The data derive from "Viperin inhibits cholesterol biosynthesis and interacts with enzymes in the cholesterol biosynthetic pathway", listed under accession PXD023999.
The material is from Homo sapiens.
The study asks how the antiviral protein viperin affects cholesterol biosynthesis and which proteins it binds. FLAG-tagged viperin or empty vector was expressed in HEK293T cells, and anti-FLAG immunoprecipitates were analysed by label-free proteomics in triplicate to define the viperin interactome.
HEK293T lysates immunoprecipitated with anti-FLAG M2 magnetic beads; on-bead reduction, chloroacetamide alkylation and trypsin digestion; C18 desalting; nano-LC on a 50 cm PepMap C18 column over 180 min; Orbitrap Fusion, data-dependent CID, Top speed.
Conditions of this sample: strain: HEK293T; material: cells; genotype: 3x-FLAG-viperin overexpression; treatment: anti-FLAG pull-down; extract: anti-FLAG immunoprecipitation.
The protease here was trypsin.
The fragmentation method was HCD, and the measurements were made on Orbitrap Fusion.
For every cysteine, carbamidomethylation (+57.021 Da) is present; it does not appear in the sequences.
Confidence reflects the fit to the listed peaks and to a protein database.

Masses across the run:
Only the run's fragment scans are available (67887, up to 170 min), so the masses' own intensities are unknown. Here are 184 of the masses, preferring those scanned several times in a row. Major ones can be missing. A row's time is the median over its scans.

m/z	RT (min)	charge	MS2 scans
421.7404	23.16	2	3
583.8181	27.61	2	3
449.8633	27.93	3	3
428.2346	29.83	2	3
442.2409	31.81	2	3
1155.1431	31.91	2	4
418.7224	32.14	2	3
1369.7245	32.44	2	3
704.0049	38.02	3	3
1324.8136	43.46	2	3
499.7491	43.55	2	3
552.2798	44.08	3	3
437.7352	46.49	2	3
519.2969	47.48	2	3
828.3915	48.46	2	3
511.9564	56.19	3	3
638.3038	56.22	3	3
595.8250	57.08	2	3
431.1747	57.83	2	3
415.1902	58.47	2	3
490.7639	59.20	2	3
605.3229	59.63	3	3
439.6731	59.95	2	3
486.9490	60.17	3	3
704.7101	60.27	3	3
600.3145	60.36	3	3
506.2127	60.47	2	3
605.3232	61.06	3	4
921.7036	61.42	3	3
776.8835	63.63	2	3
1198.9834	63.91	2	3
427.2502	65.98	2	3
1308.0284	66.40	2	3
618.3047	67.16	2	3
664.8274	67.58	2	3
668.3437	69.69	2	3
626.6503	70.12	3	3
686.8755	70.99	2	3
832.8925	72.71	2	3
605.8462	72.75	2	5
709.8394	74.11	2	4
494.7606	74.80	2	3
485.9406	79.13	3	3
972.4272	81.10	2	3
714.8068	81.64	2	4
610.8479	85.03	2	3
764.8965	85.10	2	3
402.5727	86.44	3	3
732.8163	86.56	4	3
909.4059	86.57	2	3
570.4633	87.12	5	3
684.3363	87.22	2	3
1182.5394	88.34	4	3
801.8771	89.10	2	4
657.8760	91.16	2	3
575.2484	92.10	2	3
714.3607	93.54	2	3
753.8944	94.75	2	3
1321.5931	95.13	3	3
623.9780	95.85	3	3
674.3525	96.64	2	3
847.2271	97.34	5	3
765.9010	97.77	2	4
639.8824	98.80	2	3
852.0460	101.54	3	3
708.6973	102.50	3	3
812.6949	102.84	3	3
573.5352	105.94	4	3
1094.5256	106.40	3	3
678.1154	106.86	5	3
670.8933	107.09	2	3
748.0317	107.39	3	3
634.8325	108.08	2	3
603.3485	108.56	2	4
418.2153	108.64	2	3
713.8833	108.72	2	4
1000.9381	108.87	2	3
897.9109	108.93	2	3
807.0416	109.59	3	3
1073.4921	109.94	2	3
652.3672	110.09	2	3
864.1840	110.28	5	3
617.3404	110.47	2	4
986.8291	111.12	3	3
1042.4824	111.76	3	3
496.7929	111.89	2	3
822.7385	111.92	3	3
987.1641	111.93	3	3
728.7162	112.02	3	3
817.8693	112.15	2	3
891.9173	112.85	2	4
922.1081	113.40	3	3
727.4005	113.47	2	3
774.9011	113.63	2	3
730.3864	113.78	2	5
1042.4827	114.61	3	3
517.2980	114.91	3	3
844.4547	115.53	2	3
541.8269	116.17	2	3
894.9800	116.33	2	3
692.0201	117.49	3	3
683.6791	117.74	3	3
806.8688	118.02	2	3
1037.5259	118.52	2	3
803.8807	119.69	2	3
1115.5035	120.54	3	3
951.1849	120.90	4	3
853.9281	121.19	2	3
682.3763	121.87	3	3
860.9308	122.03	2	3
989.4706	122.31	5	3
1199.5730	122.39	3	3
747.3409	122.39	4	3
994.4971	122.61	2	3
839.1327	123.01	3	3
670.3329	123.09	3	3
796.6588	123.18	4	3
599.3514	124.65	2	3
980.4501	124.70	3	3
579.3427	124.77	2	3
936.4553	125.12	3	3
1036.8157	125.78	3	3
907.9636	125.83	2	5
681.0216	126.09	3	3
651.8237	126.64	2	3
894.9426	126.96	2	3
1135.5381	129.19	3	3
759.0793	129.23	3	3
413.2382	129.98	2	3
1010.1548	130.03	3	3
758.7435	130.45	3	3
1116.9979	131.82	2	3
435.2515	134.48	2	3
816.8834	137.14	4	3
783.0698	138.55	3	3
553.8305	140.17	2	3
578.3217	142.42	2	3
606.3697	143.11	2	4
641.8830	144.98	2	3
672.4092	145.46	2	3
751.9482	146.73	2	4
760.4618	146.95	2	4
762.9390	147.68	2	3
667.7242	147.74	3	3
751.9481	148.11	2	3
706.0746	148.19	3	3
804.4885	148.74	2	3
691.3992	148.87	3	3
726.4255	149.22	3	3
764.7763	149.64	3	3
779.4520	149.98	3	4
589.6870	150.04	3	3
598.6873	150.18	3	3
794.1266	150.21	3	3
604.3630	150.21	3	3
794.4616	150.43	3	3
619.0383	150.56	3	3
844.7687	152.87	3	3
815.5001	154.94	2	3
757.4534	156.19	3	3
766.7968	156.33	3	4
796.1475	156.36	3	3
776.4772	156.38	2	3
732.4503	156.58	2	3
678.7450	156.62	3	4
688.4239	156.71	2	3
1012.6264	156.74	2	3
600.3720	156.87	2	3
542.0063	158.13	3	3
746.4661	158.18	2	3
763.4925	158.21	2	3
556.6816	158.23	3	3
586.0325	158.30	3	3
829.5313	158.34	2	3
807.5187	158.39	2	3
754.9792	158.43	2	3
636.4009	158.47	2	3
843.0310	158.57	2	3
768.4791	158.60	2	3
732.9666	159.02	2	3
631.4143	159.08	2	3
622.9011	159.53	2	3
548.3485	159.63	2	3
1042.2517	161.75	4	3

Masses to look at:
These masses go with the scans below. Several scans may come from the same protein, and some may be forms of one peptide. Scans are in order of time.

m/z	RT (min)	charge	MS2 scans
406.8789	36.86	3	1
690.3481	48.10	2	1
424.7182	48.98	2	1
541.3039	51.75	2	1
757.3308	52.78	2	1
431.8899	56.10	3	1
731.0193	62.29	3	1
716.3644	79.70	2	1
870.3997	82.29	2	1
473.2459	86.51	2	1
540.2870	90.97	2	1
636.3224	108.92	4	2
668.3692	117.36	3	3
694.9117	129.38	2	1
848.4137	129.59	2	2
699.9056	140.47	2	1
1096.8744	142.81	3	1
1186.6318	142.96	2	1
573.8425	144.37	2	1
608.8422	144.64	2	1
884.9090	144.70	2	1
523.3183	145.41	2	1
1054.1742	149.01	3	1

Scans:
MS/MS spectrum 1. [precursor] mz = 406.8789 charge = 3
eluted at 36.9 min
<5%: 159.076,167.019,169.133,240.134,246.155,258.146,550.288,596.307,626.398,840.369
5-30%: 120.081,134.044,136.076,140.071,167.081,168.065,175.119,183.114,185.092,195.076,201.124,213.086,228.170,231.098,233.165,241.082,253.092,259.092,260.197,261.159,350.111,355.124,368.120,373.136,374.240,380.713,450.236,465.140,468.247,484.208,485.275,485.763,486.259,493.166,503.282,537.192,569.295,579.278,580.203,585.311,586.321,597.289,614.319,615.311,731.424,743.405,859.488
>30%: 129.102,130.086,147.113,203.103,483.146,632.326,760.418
Shortlist:
#1 TEEVKEENLK (0.99)
Source protein: WD repeat and HMG-box DNA-binding protein 1 (WDHD1, O75717)
Marked peaks: 129.102 y1-H2O, 147.113 y1, 632.326 y5, 203.103 a2, 130.086 y1-NH3, 760.418 y6, 231.098 b2, 260.197 y2, 503.282 y4, 259.092 internal EE, 614.319 y5-H2O, 355.124 internal EEN-H2O, 373.136 internal EEN, 380.713 y6++, 213.086 b2-H2O, 486.259 y4-NH3, 374.240 y3, 241.082 internal EE-H2O, 859.488 y7, 485.763 y8-H2O++, 228.170 internal VK, 485.275 y4-H2O, 569.295 b5-H2O, 550.288 y9-H2O++, 258.146 internal KE, 240.134 internal KE-H2O

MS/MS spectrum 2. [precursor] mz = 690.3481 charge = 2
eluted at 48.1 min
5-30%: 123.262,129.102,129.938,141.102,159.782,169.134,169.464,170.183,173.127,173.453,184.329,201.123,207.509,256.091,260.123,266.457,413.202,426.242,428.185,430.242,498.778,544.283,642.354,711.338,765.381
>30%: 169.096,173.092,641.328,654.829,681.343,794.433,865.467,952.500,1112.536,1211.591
Shortlist:
#1 APVCSAIHNPTGR (0.99)
Source protein: Protein arginine N-methyltransferase 5 (PRMT5, O14744)
Marked peaks: 681.343 y6, 1112.536 y10, 952.500 y9, 654.829 y12++, 865.467 y8, 1211.591 y11, 169.096 b2, 794.433 y7, 430.242 y4, 544.283 y5, 141.102 a2

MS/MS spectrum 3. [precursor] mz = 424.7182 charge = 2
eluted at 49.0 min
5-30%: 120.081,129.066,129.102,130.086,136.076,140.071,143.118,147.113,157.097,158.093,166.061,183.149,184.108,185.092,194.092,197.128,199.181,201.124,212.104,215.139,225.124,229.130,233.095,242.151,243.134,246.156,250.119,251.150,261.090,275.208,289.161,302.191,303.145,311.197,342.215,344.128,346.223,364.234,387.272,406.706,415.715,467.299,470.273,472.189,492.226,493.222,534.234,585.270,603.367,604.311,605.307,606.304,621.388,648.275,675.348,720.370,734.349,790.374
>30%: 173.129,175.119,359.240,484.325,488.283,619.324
Shortlist:
#1 QTMELAR (0.99)
Source protein: Ubiquilin-4 (UBQLN4, Q9NRR5)
Marked peaks: 619.324 y5, 488.283 y4, 175.119 y1, 359.240 y3, 470.273 y4-H2O, 246.156 y2, 720.370 y6, 212.104 b2-H2O, 158.093 y1-NH3, 415.715 precursor-H2O++, 229.130 y2-NH3, 344.128 b3-NH3, 472.189 b4-H2O, 585.270 b5-H2O, 342.215 y3-NH3

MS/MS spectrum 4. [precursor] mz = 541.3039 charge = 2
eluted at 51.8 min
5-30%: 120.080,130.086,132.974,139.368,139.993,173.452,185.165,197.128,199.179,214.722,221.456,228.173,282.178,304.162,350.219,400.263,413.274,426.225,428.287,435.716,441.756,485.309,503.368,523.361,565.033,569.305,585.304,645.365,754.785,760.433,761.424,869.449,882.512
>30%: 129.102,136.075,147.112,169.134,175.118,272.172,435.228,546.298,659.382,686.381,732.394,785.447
Shortlist:
#1 VIHSVLEER (0.95)
Source protein: Bifunctional 3'-5' exonuclease/ATP-dependent helicase WRN (WRN, Q14191)
Marked peaks: 732.394 y6, 546.298 y4, 175.118 y1, 435.228 y7++, 185.165 a2, 869.449 y7, 426.225 y7-H2O++, 760.433 b7-H2O, 350.219 b3, 304.162 y2, 645.365 y5

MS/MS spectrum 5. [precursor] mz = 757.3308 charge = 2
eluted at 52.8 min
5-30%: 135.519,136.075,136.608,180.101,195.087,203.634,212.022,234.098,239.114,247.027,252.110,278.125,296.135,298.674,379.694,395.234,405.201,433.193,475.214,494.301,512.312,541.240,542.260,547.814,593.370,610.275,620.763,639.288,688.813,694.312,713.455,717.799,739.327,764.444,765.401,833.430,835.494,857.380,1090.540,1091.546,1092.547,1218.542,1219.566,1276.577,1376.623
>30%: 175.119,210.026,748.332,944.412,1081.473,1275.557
Shortlist:
#1 HTGHHSSMFWMR (0.99)
Source protein: Protein arginine N-methyltransferase 5 (PRMT5, O14744)
Marked peaks: 1081.473 y8, 944.412 y7, 748.332 precursor-H2O++, 1275.557 y10, 175.119 y1, 239.114 b2, 541.240 y8++, 1218.542 y9, 857.380 y6, 405.201 a4, 433.193 b4, 296.135 b3, 278.125 b3-H2O, 475.214 y3-NH3, 195.087 internal GH

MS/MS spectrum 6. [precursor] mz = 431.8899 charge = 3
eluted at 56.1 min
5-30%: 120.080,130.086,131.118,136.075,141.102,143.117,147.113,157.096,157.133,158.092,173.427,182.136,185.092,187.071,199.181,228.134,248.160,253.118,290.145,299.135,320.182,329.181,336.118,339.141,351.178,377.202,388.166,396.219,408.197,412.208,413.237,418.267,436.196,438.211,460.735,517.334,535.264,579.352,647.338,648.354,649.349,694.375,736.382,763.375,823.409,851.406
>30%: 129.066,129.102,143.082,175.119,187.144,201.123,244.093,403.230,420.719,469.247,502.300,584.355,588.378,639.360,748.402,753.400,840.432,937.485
Shortlist:
#1 GADLPSNHVIDR (0.99)
Source protein: Protein arginine N-methyltransferase 5 (PRMT5, O14744)
Marked peaks: 175.119 y1, 502.300 y4, 840.432 y7, 469.247 y8++, 244.093 b3, 403.230 y3, 937.485 y8, 639.360 y5, 129.066 b2, 753.400 y6, 420.719 y7++, 320.182 y5++, 460.735 y8-NH3++, 436.196 internal PSNH, 377.202 y6++, 187.071 internal AD, 823.409 y7-NH3, 185.092 internal PS, 412.208 y7-NH3++, 339.141 internal SNH, 157.096 internal PS-CO, 535.264 internal PSNHV, 290.145 y2, 299.135 internal PSN, 158.092 y1-NH3, 438.211 internal SNHV, 351.178 internal NHV

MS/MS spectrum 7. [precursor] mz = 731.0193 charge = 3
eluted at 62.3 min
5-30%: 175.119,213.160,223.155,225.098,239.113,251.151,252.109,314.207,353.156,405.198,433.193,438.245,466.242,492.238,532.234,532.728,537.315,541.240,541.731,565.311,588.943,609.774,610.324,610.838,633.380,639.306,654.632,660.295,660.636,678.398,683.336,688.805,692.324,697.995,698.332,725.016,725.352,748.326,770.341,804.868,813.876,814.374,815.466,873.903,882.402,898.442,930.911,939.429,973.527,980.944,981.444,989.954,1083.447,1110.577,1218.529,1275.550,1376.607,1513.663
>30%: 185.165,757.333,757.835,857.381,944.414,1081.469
Against scan 5, the neutral mass is about 677.39 Da heavier. The peaks in common include that scan's y1, y6, y7, y8, y8++, y9 and y10. Shifted by that mass: that scan's b3 to 973.527 (b9 here), b4 to 1110.577 (b10 here).
Shortlist:
#1 VLTNHIHTGHHSSMFWMR (0.99)
Source protein: Protein arginine N-methyltransferase 5 (PRMT5, O14744)
Marked peaks: 944.414 y7, 185.165 a2, 857.381 y6, 1081.469 y8, 757.835 y12++ isotope, 757.333 y12++, 541.240 y8++, 989.954 y16++, 814.374 y13++ isotope, 213.160 b2, 748.326 y12-H2O++, 353.156 internal TNH, 813.876 y13++, 175.119 y1, 882.402 y14++, 565.311 b5, 981.444 y16-NH3++, 688.805 y11++, 1275.550 y10, 698.332 y17+++ isotope, 537.315 a5, 639.306 y4, 1376.607 y11, 466.242 internal LTNH, 1513.663 y12, 678.398 b6, 1110.577 b10, 532.234 y8-H2O++, 725.352 precursor-NH3+++, 939.429 y15++, 804.868 y13-H2O++, 770.341 y5, 532.728 y8-NH3++, 252.109 internal NH, 725.016 precursor-H2O+++, 1218.529 y9, 697.995 y17+++, 433.193 internal HTGH, 251.151 internal HI, 973.527 b9, 492.238 y3, 225.098 internal HS, 609.774 y9++, 980.944 y16-H2O++, 223.155 internal HI-CO, 873.903 y14-NH3++, 930.911 y15-NH3++, 239.113 internal HT, 314.207 b3

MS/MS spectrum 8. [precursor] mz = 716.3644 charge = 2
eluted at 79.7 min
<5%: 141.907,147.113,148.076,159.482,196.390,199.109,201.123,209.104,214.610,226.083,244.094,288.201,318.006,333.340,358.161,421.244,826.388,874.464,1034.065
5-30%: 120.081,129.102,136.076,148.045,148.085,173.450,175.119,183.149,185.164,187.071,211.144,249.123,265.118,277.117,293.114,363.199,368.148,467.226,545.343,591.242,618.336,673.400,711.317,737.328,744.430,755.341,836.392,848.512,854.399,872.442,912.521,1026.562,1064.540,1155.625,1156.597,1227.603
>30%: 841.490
Shortlist:
#1 FEENAPAQSIGIR (0.99)
Source protein: [F-actin]-monooxygenase MICAL3 (MICAL3, Q7RTP6)
Marked peaks: 841.490 y8, 120.081 imm(F), 1026.562 y10, 249.123 a2, 912.521 y9, 1155.625 y11, 277.117 b2, 175.119 y1, 591.242 b5, 545.343 y5, 744.430 y7, 673.400 y6, 244.094 internal EN, 226.083 internal EN-H2O, 201.123 internal SI, 421.244 y8++, 288.201 y2

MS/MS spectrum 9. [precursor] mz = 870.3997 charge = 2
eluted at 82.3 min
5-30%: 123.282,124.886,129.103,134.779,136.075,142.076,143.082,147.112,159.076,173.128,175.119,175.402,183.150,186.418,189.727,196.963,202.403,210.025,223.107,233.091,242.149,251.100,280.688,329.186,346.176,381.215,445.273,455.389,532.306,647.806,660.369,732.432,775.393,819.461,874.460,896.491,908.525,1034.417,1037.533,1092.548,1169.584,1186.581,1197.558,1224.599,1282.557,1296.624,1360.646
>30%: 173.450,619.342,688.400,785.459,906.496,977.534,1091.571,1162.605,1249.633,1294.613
Shortlist:
#1 SAEGTPCYVDSEGIVR (0.99)
Source protein: WD repeat and HMG-box DNA-binding protein 1 (WDHD1, O75717)
Marked peaks: 1294.613 y11, 1037.533 y9, 874.460 y8, 660.369 y6, 647.806 y11++, 775.393 y7, 1197.558 y10, 159.076 b2, 136.075 imm(Y), 175.119 y1

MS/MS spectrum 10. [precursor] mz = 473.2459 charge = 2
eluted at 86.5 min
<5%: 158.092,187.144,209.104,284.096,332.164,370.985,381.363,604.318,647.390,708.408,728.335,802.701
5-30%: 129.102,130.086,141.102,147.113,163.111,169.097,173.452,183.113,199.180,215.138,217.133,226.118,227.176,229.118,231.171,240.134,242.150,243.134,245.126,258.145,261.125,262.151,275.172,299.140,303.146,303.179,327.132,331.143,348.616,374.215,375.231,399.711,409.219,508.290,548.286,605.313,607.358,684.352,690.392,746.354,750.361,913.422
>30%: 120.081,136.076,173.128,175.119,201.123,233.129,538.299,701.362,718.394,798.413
Shortlist:
#1 FPYYLSR (0.99)
Source protein: Zinc finger protein 579 (ZNF579, Q8NAF0)
Marked peaks: 701.362 y5, 538.299 y4, 120.081 imm(F), 201.123 internal LS, 136.076 imm(Y), 798.413 y6, 173.128 internal LS-CO, 233.129 internal PY-CO, 175.119 y1, 217.133 a2, 261.125 internal PY, 399.711 y6++, 375.231 y3, 327.132 internal YY, 245.126 b2, 299.140 internal YY-CO, 183.113 internal LS-H2O, 262.151 y2, 158.092 y1-NH3

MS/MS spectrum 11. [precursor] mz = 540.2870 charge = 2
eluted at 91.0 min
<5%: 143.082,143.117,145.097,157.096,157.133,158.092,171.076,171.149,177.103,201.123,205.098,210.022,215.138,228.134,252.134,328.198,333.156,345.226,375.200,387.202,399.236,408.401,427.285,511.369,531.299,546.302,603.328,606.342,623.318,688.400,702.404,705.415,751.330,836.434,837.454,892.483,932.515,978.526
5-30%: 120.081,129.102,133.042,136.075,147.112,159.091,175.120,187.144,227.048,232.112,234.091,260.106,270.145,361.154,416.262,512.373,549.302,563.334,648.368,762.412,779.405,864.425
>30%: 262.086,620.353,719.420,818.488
Shortlist:
#1 TCVVGFAGLR (0.99)
Source protein: Telomere length regulation protein TEL2 homolog (TELO2, Q9Y4R8)
Marked peaks: 719.420 y7, 818.488 y8, 620.353 y6, 262.086 b2, 361.154 b3, 120.081 imm(F), 175.120 y1, 234.091 a2, 129.102 internal VG-CO, 563.334 y5, 232.112 internal CV-CO, 260.106 internal CV, 416.262 y4, 133.042 imm(C(cam)), 603.328 y6-NH3, 328.198 y3-NH3, 345.226 y3, 978.526 y9, 158.092 y1-NH3, 399.236 y4-NH3, 157.096 internal VG, 333.156 a3, 546.302 y5-NH3
Apparently also in the isolation window: FGLNVSSISR, charge 2, m/z 540.30; its peaks: 205.098 b2, 549.302 y5, 648.368 y6, 762.412 y7, 932.515 y9

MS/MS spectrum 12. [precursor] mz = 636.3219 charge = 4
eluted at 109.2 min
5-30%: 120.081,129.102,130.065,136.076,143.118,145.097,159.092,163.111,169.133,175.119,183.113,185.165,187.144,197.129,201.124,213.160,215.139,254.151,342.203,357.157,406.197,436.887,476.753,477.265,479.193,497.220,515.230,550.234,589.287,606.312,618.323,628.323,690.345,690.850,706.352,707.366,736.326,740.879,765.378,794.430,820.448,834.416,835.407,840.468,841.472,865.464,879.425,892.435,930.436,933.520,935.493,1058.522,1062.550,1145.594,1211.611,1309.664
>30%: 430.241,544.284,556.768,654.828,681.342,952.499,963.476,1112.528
Relative to scan 2, the neutral mass is about 1162.58 Da heavier. The peaks in common include scan 2's y4, y5, y6, y7, y8, y9, y10 and y12++.
Shortlist:
#1 KVWYEWAVTAPVCSAIHNPTGR (0.99)
Source protein: Protein arginine N-methyltransferase 5 (PRMT5, O14744)
Marked peaks: 654.828 y12++, 963.476 b7, 681.342 y6, 430.241 y4, 544.284 y5, 1112.528 y10, 556.768 y10++, 952.499 y9, 169.133 internal PV-CO, 892.435 b6, 159.092 imm(W), 794.430 y7, 706.352 b5, 175.119 y1, 690.850 y13++ isotope, 197.129 internal PV, 865.464 y8, 690.345 y13++, 479.193 internal WYE, 740.879 y14++, 436.887 y12+++, 357.157 internal PVC, 515.230 internal PVCSA, 136.076 imm(Y), 1062.550 b8, 183.113 internal VT-H2O, 707.366 b12-NH3++, 201.124 internal VT, 476.753 y9++, 550.234 internal YEWA

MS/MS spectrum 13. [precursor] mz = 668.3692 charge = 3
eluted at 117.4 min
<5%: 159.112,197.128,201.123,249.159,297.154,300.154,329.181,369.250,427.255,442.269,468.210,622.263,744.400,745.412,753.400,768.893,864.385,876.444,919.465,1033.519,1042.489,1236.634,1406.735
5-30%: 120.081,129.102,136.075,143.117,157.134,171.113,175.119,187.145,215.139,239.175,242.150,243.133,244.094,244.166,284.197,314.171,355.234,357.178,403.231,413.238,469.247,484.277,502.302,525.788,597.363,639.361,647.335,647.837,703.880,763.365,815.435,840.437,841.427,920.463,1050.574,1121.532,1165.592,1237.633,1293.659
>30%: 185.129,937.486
Against scan 6, the neutral mass is about 709.44 Da heavier. The peaks in common include that scan's y1, y3, y4, y5, y6, y7, y8 and y8++.
Shortlist:
#1 IAVALEIGADLPSNHVIDR (0.99)
Source protein: Protein arginine N-methyltransferase 5 (PRMT5, O14744)
Marked peaks: 937.486 y8, 185.129 b2, 469.247 y8++, 1293.659 y12, 157.134 a2, 284.197 b3, 244.094 internal GAD, 1050.574 y9, 215.139 internal LE-CO, 1165.592 y10, 242.150 internal AVA, 525.788 y9++, 357.178 internal IGAD, 243.133 internal LE, 355.234 b4, 171.113 internal AV, 314.171 internal ALE, 840.437 y7, 175.119 y1, 647.837 y12++ isotope, 920.463 y8-NH3, 647.335 y12++, 403.231 y3, 639.361 y5, 703.880 y13++, 502.302 y4, 413.238 internal VALE, 143.117 internal AV-CO, 597.363 b6, 1237.633 y11 isotope, 1236.634 y11, 1406.735 y13, 753.400 y6, 427.255 internal ALEI, 919.465 y8-H2O, 300.154 internal EIG

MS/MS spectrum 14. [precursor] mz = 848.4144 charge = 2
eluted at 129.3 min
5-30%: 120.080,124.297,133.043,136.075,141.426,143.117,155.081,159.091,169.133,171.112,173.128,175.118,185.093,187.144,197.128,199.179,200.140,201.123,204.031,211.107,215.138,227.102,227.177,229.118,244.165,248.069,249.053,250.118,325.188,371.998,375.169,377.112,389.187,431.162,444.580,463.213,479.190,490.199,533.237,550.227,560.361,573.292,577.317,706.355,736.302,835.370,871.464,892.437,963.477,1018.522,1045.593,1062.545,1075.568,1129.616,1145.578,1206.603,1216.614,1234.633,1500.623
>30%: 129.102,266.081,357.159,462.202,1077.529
Against scan 12, the neutral mass is about 846.44 Da lighter. Shared peaks include that scan's b5, b6, b7 and b8. Shifted by that mass: that scan's y10 to 266.081 (y2 here).
Shortlist:
#1 KVWYEWAVTAPVCS (0.99)
Source protein: Protein arginine N-methyltransferase 5 (PRMT5, O14744)
Marked peaks: 266.081 y2, 462.202 y4, 357.159 internal PVC, 1234.633 b10, 963.477 b7, 136.075 imm(Y), 577.317 b4, 1062.545 b8, 248.069 y2-H2O, 1216.614 b10-H2O, 133.043 imm(C(cam)), 479.190 internal WYE, 1145.578 b9-H2O, 533.237 y5, 706.355 b5, 159.091 imm(W), 573.292 b9-H2O++, 892.437 b6, 550.227 internal YEWA

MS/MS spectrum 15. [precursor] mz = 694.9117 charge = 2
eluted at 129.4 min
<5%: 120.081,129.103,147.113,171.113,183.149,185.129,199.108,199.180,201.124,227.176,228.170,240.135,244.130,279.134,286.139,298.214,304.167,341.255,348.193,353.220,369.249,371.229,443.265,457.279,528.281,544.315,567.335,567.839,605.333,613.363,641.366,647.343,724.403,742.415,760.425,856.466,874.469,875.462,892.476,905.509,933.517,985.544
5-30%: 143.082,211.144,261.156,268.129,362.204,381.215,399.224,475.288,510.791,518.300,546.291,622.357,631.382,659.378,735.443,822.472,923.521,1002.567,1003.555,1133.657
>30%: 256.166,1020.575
Shortlist:
#1 AAILPTSIFLTNK (0.99)
Source protein: Protein arginine N-methyltransferase 5 (PRMT5, O14744)
Marked peaks: 1020.575 y9, 256.166 b3, 622.357 y5, 211.144 internal LP, 822.472 y7, 923.521 y8, 510.791 y9++, 1133.657 y10, 475.288 y4, 362.204 y3, 546.291 internal PTSIF, 1003.555 y9-NH3, 659.378 internal PTSIFL, 1002.567 y9-H2O, 399.224 internal LPTS, 143.082 b2, 261.156 y2, 268.129 internal PTS-H2O, 735.443 y6, 199.180 internal IL-CO, 199.108 internal PT, 286.139 internal PTS, 341.255 a4, 120.081 imm(F), 129.103 y1-H2O, 369.249 b4, 171.113 internal PT-CO, 228.170 a3, 905.509 y8-H2O, 185.129 internal AI, 227.176 internal IL, 457.279 y4-H2O, 201.124 internal SI, 348.193 internal SIF, 147.113 y1, 183.149 internal LP-CO, 567.839 y10++ isotope, 605.333 y5-NH3, 298.214 internal AIL, 567.335 y10++, 244.130 y2-NH3

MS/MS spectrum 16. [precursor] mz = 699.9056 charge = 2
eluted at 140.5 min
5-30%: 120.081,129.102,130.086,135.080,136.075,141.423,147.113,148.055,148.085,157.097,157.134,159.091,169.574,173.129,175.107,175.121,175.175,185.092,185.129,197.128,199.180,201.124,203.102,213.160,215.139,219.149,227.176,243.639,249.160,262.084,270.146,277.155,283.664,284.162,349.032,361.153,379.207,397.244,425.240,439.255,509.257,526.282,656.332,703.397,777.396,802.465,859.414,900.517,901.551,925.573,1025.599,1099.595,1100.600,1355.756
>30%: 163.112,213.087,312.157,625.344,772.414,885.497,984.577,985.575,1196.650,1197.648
Shortlist: not identified
A peptide near this m/z would explain some peaks: TTPDVIFVFGFR, charge 2, m/z 699.87; its peaks: 203.102 b2, 379.207 y3, 625.344 y5, 772.414 y6, 885.497 y7, 1099.595 y9, 1196.650 y10

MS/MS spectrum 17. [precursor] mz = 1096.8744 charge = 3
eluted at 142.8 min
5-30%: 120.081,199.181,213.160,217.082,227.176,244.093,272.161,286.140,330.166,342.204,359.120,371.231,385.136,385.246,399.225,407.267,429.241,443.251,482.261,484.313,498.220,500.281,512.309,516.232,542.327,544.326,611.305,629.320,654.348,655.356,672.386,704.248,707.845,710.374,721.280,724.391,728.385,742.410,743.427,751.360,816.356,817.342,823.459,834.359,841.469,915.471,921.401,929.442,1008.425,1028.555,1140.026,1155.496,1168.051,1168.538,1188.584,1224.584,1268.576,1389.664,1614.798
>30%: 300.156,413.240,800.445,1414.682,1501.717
Shortlist:
#1 ADIIVSELLGSFADNELSPECLDGAQHFLK (0.99)
Source protein: Protein arginine N-methyltransferase 5 (PRMT5, O14744)
Marked peaks: 300.156 b3, 1414.682 y12, 800.445 y7, 413.240 b4, 1501.717 y13, 728.385 b7, 915.471 y8, 841.469 b8, 512.309 b5, 544.326 y4, 330.166 internal SEL, 385.246 a4, 707.845 y12++, 710.374 b7-H2O, 1188.584 y10, 1028.555 y9, 1614.798 y14, 407.267 y3, 672.386 y5, 751.360 y13++, 227.176 internal II, 272.161 a3, 217.082 internal SE, 743.427 y6, 443.251 internal SELL, 286.140 internal LDG, 655.356 y5-NH3, 199.181 internal II-CO, 823.459 b8-H2O, 371.231 internal LLGS, 1224.584 y22++, 342.204 internal DII, 484.313 a5, 929.442 y16++, 120.081 imm(F), 213.160 internal IV, 359.120 internal DNE, 244.093 internal NE

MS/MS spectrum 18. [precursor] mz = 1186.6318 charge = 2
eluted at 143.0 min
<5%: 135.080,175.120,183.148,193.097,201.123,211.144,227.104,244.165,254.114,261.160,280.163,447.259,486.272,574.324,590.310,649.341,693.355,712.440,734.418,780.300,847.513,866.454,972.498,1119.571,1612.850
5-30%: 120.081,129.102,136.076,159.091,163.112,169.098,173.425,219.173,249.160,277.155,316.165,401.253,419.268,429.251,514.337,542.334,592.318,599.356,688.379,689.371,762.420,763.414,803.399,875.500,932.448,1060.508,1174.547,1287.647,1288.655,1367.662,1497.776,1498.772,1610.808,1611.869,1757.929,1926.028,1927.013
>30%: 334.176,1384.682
Shortlist:
#1 YLGLPAFLLPLNQEDNTNLAR (0.99)
Source protein: Protein arginine N-methyltransferase 5 (PRMT5, O14744)
Marked peaks: 1384.682 y12, 334.176 b3, 316.165 b3-H2O, 429.251 b4-H2O, 1498.772 y13 isotope, 136.076 imm(Y), 277.155 b2, 1497.776 y13, 249.160 a2, 688.379 y6, 542.334 internal PAFLL, 120.081 imm(F), 762.420 b7, 1174.547 y10, 169.098 internal PA, 419.268 a4, 875.500 b8, 1926.028 y17, 1367.662 y12-NH3, 1288.655 y11 isotope, 803.399 y7, 1287.647 y11, 932.448 y8, 1060.508 y9, 1757.929 y15, 847.513 a8, 211.144 internal LP, 175.120 y1, 261.160 internal FL, 447.259 b4, 574.324 y5, 183.148 internal LP-CO

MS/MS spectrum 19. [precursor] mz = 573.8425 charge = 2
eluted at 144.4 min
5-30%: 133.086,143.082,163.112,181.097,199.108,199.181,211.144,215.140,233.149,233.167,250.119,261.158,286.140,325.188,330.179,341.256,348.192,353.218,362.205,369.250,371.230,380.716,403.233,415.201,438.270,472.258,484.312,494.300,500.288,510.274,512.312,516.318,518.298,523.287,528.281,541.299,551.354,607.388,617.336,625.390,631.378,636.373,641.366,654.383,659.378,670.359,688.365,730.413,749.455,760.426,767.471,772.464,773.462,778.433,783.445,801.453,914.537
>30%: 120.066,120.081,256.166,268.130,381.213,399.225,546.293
Against scan 15, the neutral mass is about 242.14 Da lighter. Shared peaks include scan 15's b2, b3 and b4. Shifted by that mass: scan 15's y3 to 120.066 (y1 here), y4 to 233.149 (y2 here), y9 to 778.433 (y7 here).
Shortlist:
#1 AAILPTSIFLT (0.99)
Source protein: Protein arginine N-methyltransferase 5 (PRMT5, O14744)
Marked peaks: 256.166 b3, 120.081 imm(F), 399.225 internal LPTS, 546.293 internal PTSIF, 268.130 internal PTS-H2O, 120.066 y1, 654.383 b7, 286.140 internal PTS, 659.378 internal PTSIFL, 636.373 b7-H2O, 369.250 b4, 233.149 y2, 749.455 b8-H2O, 348.192 internal SIF, 143.082 b2, 215.140 y2-H2O, 362.205 y3-H2O, 767.471 b8, 341.256 a4, 760.426 y7-H2O, 778.433 y7, 914.537 b9, 330.179 internal SIF-H2O

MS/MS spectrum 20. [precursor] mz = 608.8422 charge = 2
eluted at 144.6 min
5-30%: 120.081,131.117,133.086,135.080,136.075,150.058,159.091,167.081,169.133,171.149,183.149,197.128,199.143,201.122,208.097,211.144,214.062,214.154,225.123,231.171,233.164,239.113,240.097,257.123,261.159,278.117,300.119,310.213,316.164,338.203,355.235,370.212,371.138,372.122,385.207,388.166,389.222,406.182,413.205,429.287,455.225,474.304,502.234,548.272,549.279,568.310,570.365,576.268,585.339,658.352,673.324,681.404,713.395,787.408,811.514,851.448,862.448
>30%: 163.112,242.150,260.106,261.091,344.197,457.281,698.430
Shortlist:
#1 LQLPVFLQQM (0.99)
Source protein: Ubiquilin-4 (UBQLN4, Q9NRR5)
Marked peaks: 242.150 b2, 344.197 internal PVF, 260.106 y2-H2O, 698.430 b6, 261.091 y2-NH3, 457.281 internal LPVF, 585.339 internal PVFLQ, 120.081 imm(F), 310.213 internal LPV, 355.235 b3, 150.058 y1, 278.117 y2, 388.166 y3-H2O, 389.222 internal FLQ, 225.123 b2-NH3, 681.404 b6-NH3, 811.514 b7, 370.212 internal LQQ, 713.395 internal PVFLQQ, 862.448 y7, 406.182 y3, 502.234 y4-NH3, 338.203 b3-NH3, 214.154 a2

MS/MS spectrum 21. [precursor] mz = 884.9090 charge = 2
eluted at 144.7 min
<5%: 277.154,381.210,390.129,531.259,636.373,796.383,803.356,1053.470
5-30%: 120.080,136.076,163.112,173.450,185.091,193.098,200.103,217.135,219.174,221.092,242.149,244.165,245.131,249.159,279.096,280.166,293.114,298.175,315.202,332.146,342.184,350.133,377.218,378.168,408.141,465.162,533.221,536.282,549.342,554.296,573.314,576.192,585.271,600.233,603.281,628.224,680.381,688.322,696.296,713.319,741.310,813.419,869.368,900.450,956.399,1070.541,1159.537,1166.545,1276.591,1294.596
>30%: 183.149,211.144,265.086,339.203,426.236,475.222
Shortlist:
#1 GYEDYLQSPLQPLMD (0.99)
Source protein: Protein arginine N-methyltransferase 5 (PRMT5, O14744)
Marked peaks: 475.222 y4, 211.144 internal PL, 183.149 internal PL-CO, 339.203 internal PLQ, 265.086 y2, 426.236 internal LQSP, 136.076 imm(Y), 193.098 a2, 465.162 b4, 342.184 internal PLM, 813.419 y7, 221.092 b2, 628.224 b5, 600.233 a5, 603.281 y5, 741.310 b6, 408.141 internal YED, 1294.596 b11, 585.271 y5-H2O, 900.450 y8, 378.168 y3, 869.368 b7, 245.131 internal LM, 956.399 b8, 242.149 internal LQ, 185.091 internal SP, 279.096 internal DY, 1166.545 b10, 713.319 a6, 350.133 b3, 293.114 internal YE, 280.166 internal SPL-H2O, 680.381 internal PLQPLM, 298.175 internal SPL, 549.342 internal PLQPL, 249.159 internal YL-CO, 1276.591 b11-H2O, 277.154 internal YL, 390.129 internal YED-H2O

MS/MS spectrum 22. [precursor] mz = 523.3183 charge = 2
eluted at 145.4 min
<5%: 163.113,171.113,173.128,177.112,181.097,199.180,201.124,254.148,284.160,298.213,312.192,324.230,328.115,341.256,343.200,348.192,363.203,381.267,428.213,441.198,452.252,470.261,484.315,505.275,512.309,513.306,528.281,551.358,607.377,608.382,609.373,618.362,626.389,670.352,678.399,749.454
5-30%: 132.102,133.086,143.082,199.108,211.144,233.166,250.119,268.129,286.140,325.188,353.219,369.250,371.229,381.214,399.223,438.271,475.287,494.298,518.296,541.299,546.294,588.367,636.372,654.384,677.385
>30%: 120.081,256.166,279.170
Against scan 19, this peptide measures about 101.05 Da lighter. The peaks in common include scan 19's b2, b3, b4 and b7. Moved by the same mass: scan 19's y2 to 132.102 (y1 here), y7 to 677.385 (y6 here).
Shortlist:
#1 AAILPTSIFL (0.99)
Source protein: Protein arginine N-methyltransferase 5 (PRMT5, O14744)
Marked peaks: 120.081 imm(F), 256.166 b3, 279.170 y2, 268.129 internal PTS-H2O, 132.102 y1, 286.140 internal PTS, 399.223 internal LPTS, 636.372 b7-H2O, 211.144 internal LP, 369.250 b4, 654.384 b7, 677.385 y6, 143.082 b2, 199.108 internal PT, 546.294 internal PTSIF, 341.256 a4, 171.113 internal PT-CO, 181.097 internal PT-H2O, 626.389 a7, 201.124 internal SI, 312.192 internal LPT, 298.213 internal AIL, 173.128 internal SI-CO, 324.230 internal ILP, 348.192 internal SIF, 749.454 b8-H2O

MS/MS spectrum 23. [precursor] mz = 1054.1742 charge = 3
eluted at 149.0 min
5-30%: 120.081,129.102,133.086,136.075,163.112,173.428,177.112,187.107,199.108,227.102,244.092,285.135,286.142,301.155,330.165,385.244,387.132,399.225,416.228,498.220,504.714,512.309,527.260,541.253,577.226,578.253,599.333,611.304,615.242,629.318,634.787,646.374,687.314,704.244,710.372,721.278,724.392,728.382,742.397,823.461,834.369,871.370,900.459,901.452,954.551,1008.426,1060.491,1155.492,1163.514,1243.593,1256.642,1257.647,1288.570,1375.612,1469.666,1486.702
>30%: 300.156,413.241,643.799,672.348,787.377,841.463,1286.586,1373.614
Compared with scan 17, this peptide measures about 128.10 Da lighter. The peaks in common include scan 17's b3, b4, b5, b7 and b8. Moved by the same mass: scan 17's y4 to 416.228 (y3 here), y7 to 672.348 (y6 here), y8 to 787.377 (y7 here), y9 to 900.459 (y8 here), y10 to 1060.491 (y9 here).
Shortlist:
#1 ADIIVSELLGSFADNELSPECLDGAQHFL (0.99)
Source protein: Protein arginine N-methyltransferase 5 (PRMT5, O14744)
Marked peaks: 1286.586 y11, 300.156 b3, 1373.614 y12, 672.348 y6, 413.241 b4, 841.463 b8, 643.799 y11++, 787.377 y7, 416.228 y3, 1060.491 y9, 728.382 b7, 512.309 b5, 710.372 b7-H2O, 120.081 imm(F), 900.459 y8, 387.132 internal PEC, 1486.702 y13, 615.242 internal PECLD, 954.551 b9, 330.165 internal SEL, 823.461 b8-H2O, 227.102 internal PE, 687.314 y12++, 385.244 a4, 285.135 internal HF, 599.333 b6, 527.260 y4-NH3, 199.108 internal PE-CO, 244.092 internal NE, 187.107 internal VS, 286.142 internal LDG, 1469.666 y13-NH3, 634.787 y11-H2O++

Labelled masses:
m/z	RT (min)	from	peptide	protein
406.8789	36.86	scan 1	TEEVKEENLK	WDHD1
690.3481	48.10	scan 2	APVCSAIHNPTGR	PRMT5
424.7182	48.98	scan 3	QTMELAR	UBQLN4
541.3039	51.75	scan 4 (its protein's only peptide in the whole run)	VIHSVLEER	WRN (rests on one peptide)
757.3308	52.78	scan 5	HTGHHSSMFWMR	PRMT5
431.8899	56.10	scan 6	GADLPSNHVIDR	PRMT5
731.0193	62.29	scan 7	VLTNHIHTGHHSSMFWMR	PRMT5
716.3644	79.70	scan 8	FEENAPAQSIGIR	MICAL3
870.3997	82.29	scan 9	SAEGTPCYVDSEGIVR	WDHD1
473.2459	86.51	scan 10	FPYYLSR	ZNF579
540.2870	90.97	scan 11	TCVVGFAGLR	TELO2
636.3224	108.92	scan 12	KVWYEWAVTAPVCSAIHNPTGR	PRMT5
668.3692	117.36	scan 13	IAVALEIGADLPSNHVIDR	PRMT5
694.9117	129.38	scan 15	AAILPTSIFLTNK	PRMT5
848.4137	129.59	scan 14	KVWYEWAVTAPVCS	PRMT5
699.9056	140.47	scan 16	unlabelled	-
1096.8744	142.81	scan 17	ADIIVSELLGSFADNELSPECLDGAQHFLK	PRMT5
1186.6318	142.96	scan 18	YLGLPAFLLPLNQEDNTNLAR	PRMT5
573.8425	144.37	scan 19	AAILPTSIFLT	PRMT5
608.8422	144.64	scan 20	LQLPVFLQQM	UBQLN4
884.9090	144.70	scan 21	GYEDYLQSPLQPLMD	PRMT5
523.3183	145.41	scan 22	AAILPTSIFL	PRMT5
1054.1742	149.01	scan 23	ADIIVSELLGSFADNELSPECLDGAQHFL	PRMT5

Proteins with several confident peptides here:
- Scans 1 and 9: 2 peptides of WD repeat and HMG-box DNA-binding protein 1 (WDHD1, O75717). These scans cover residues 633-648 and 989-998 of its 1129 residues.
- Scans 2, 5, 6, 7, 12, 13, 14, 15, 17, 18, 19, 21, 22 and 23: 14 peptides of Protein arginine N-methyltransferase 5 (PRMT5, O14744). These scans cover residues 116-154, 202-220, 228-240, 303-317, 429-458 and 610-631 of its 637 residues.
- Scans 3 and 20: 2 peptides of Ubiquilin-4 (UBQLN4, Q9NRR5). These scans cover residues 247-253 and 442-451 of its 601 residues.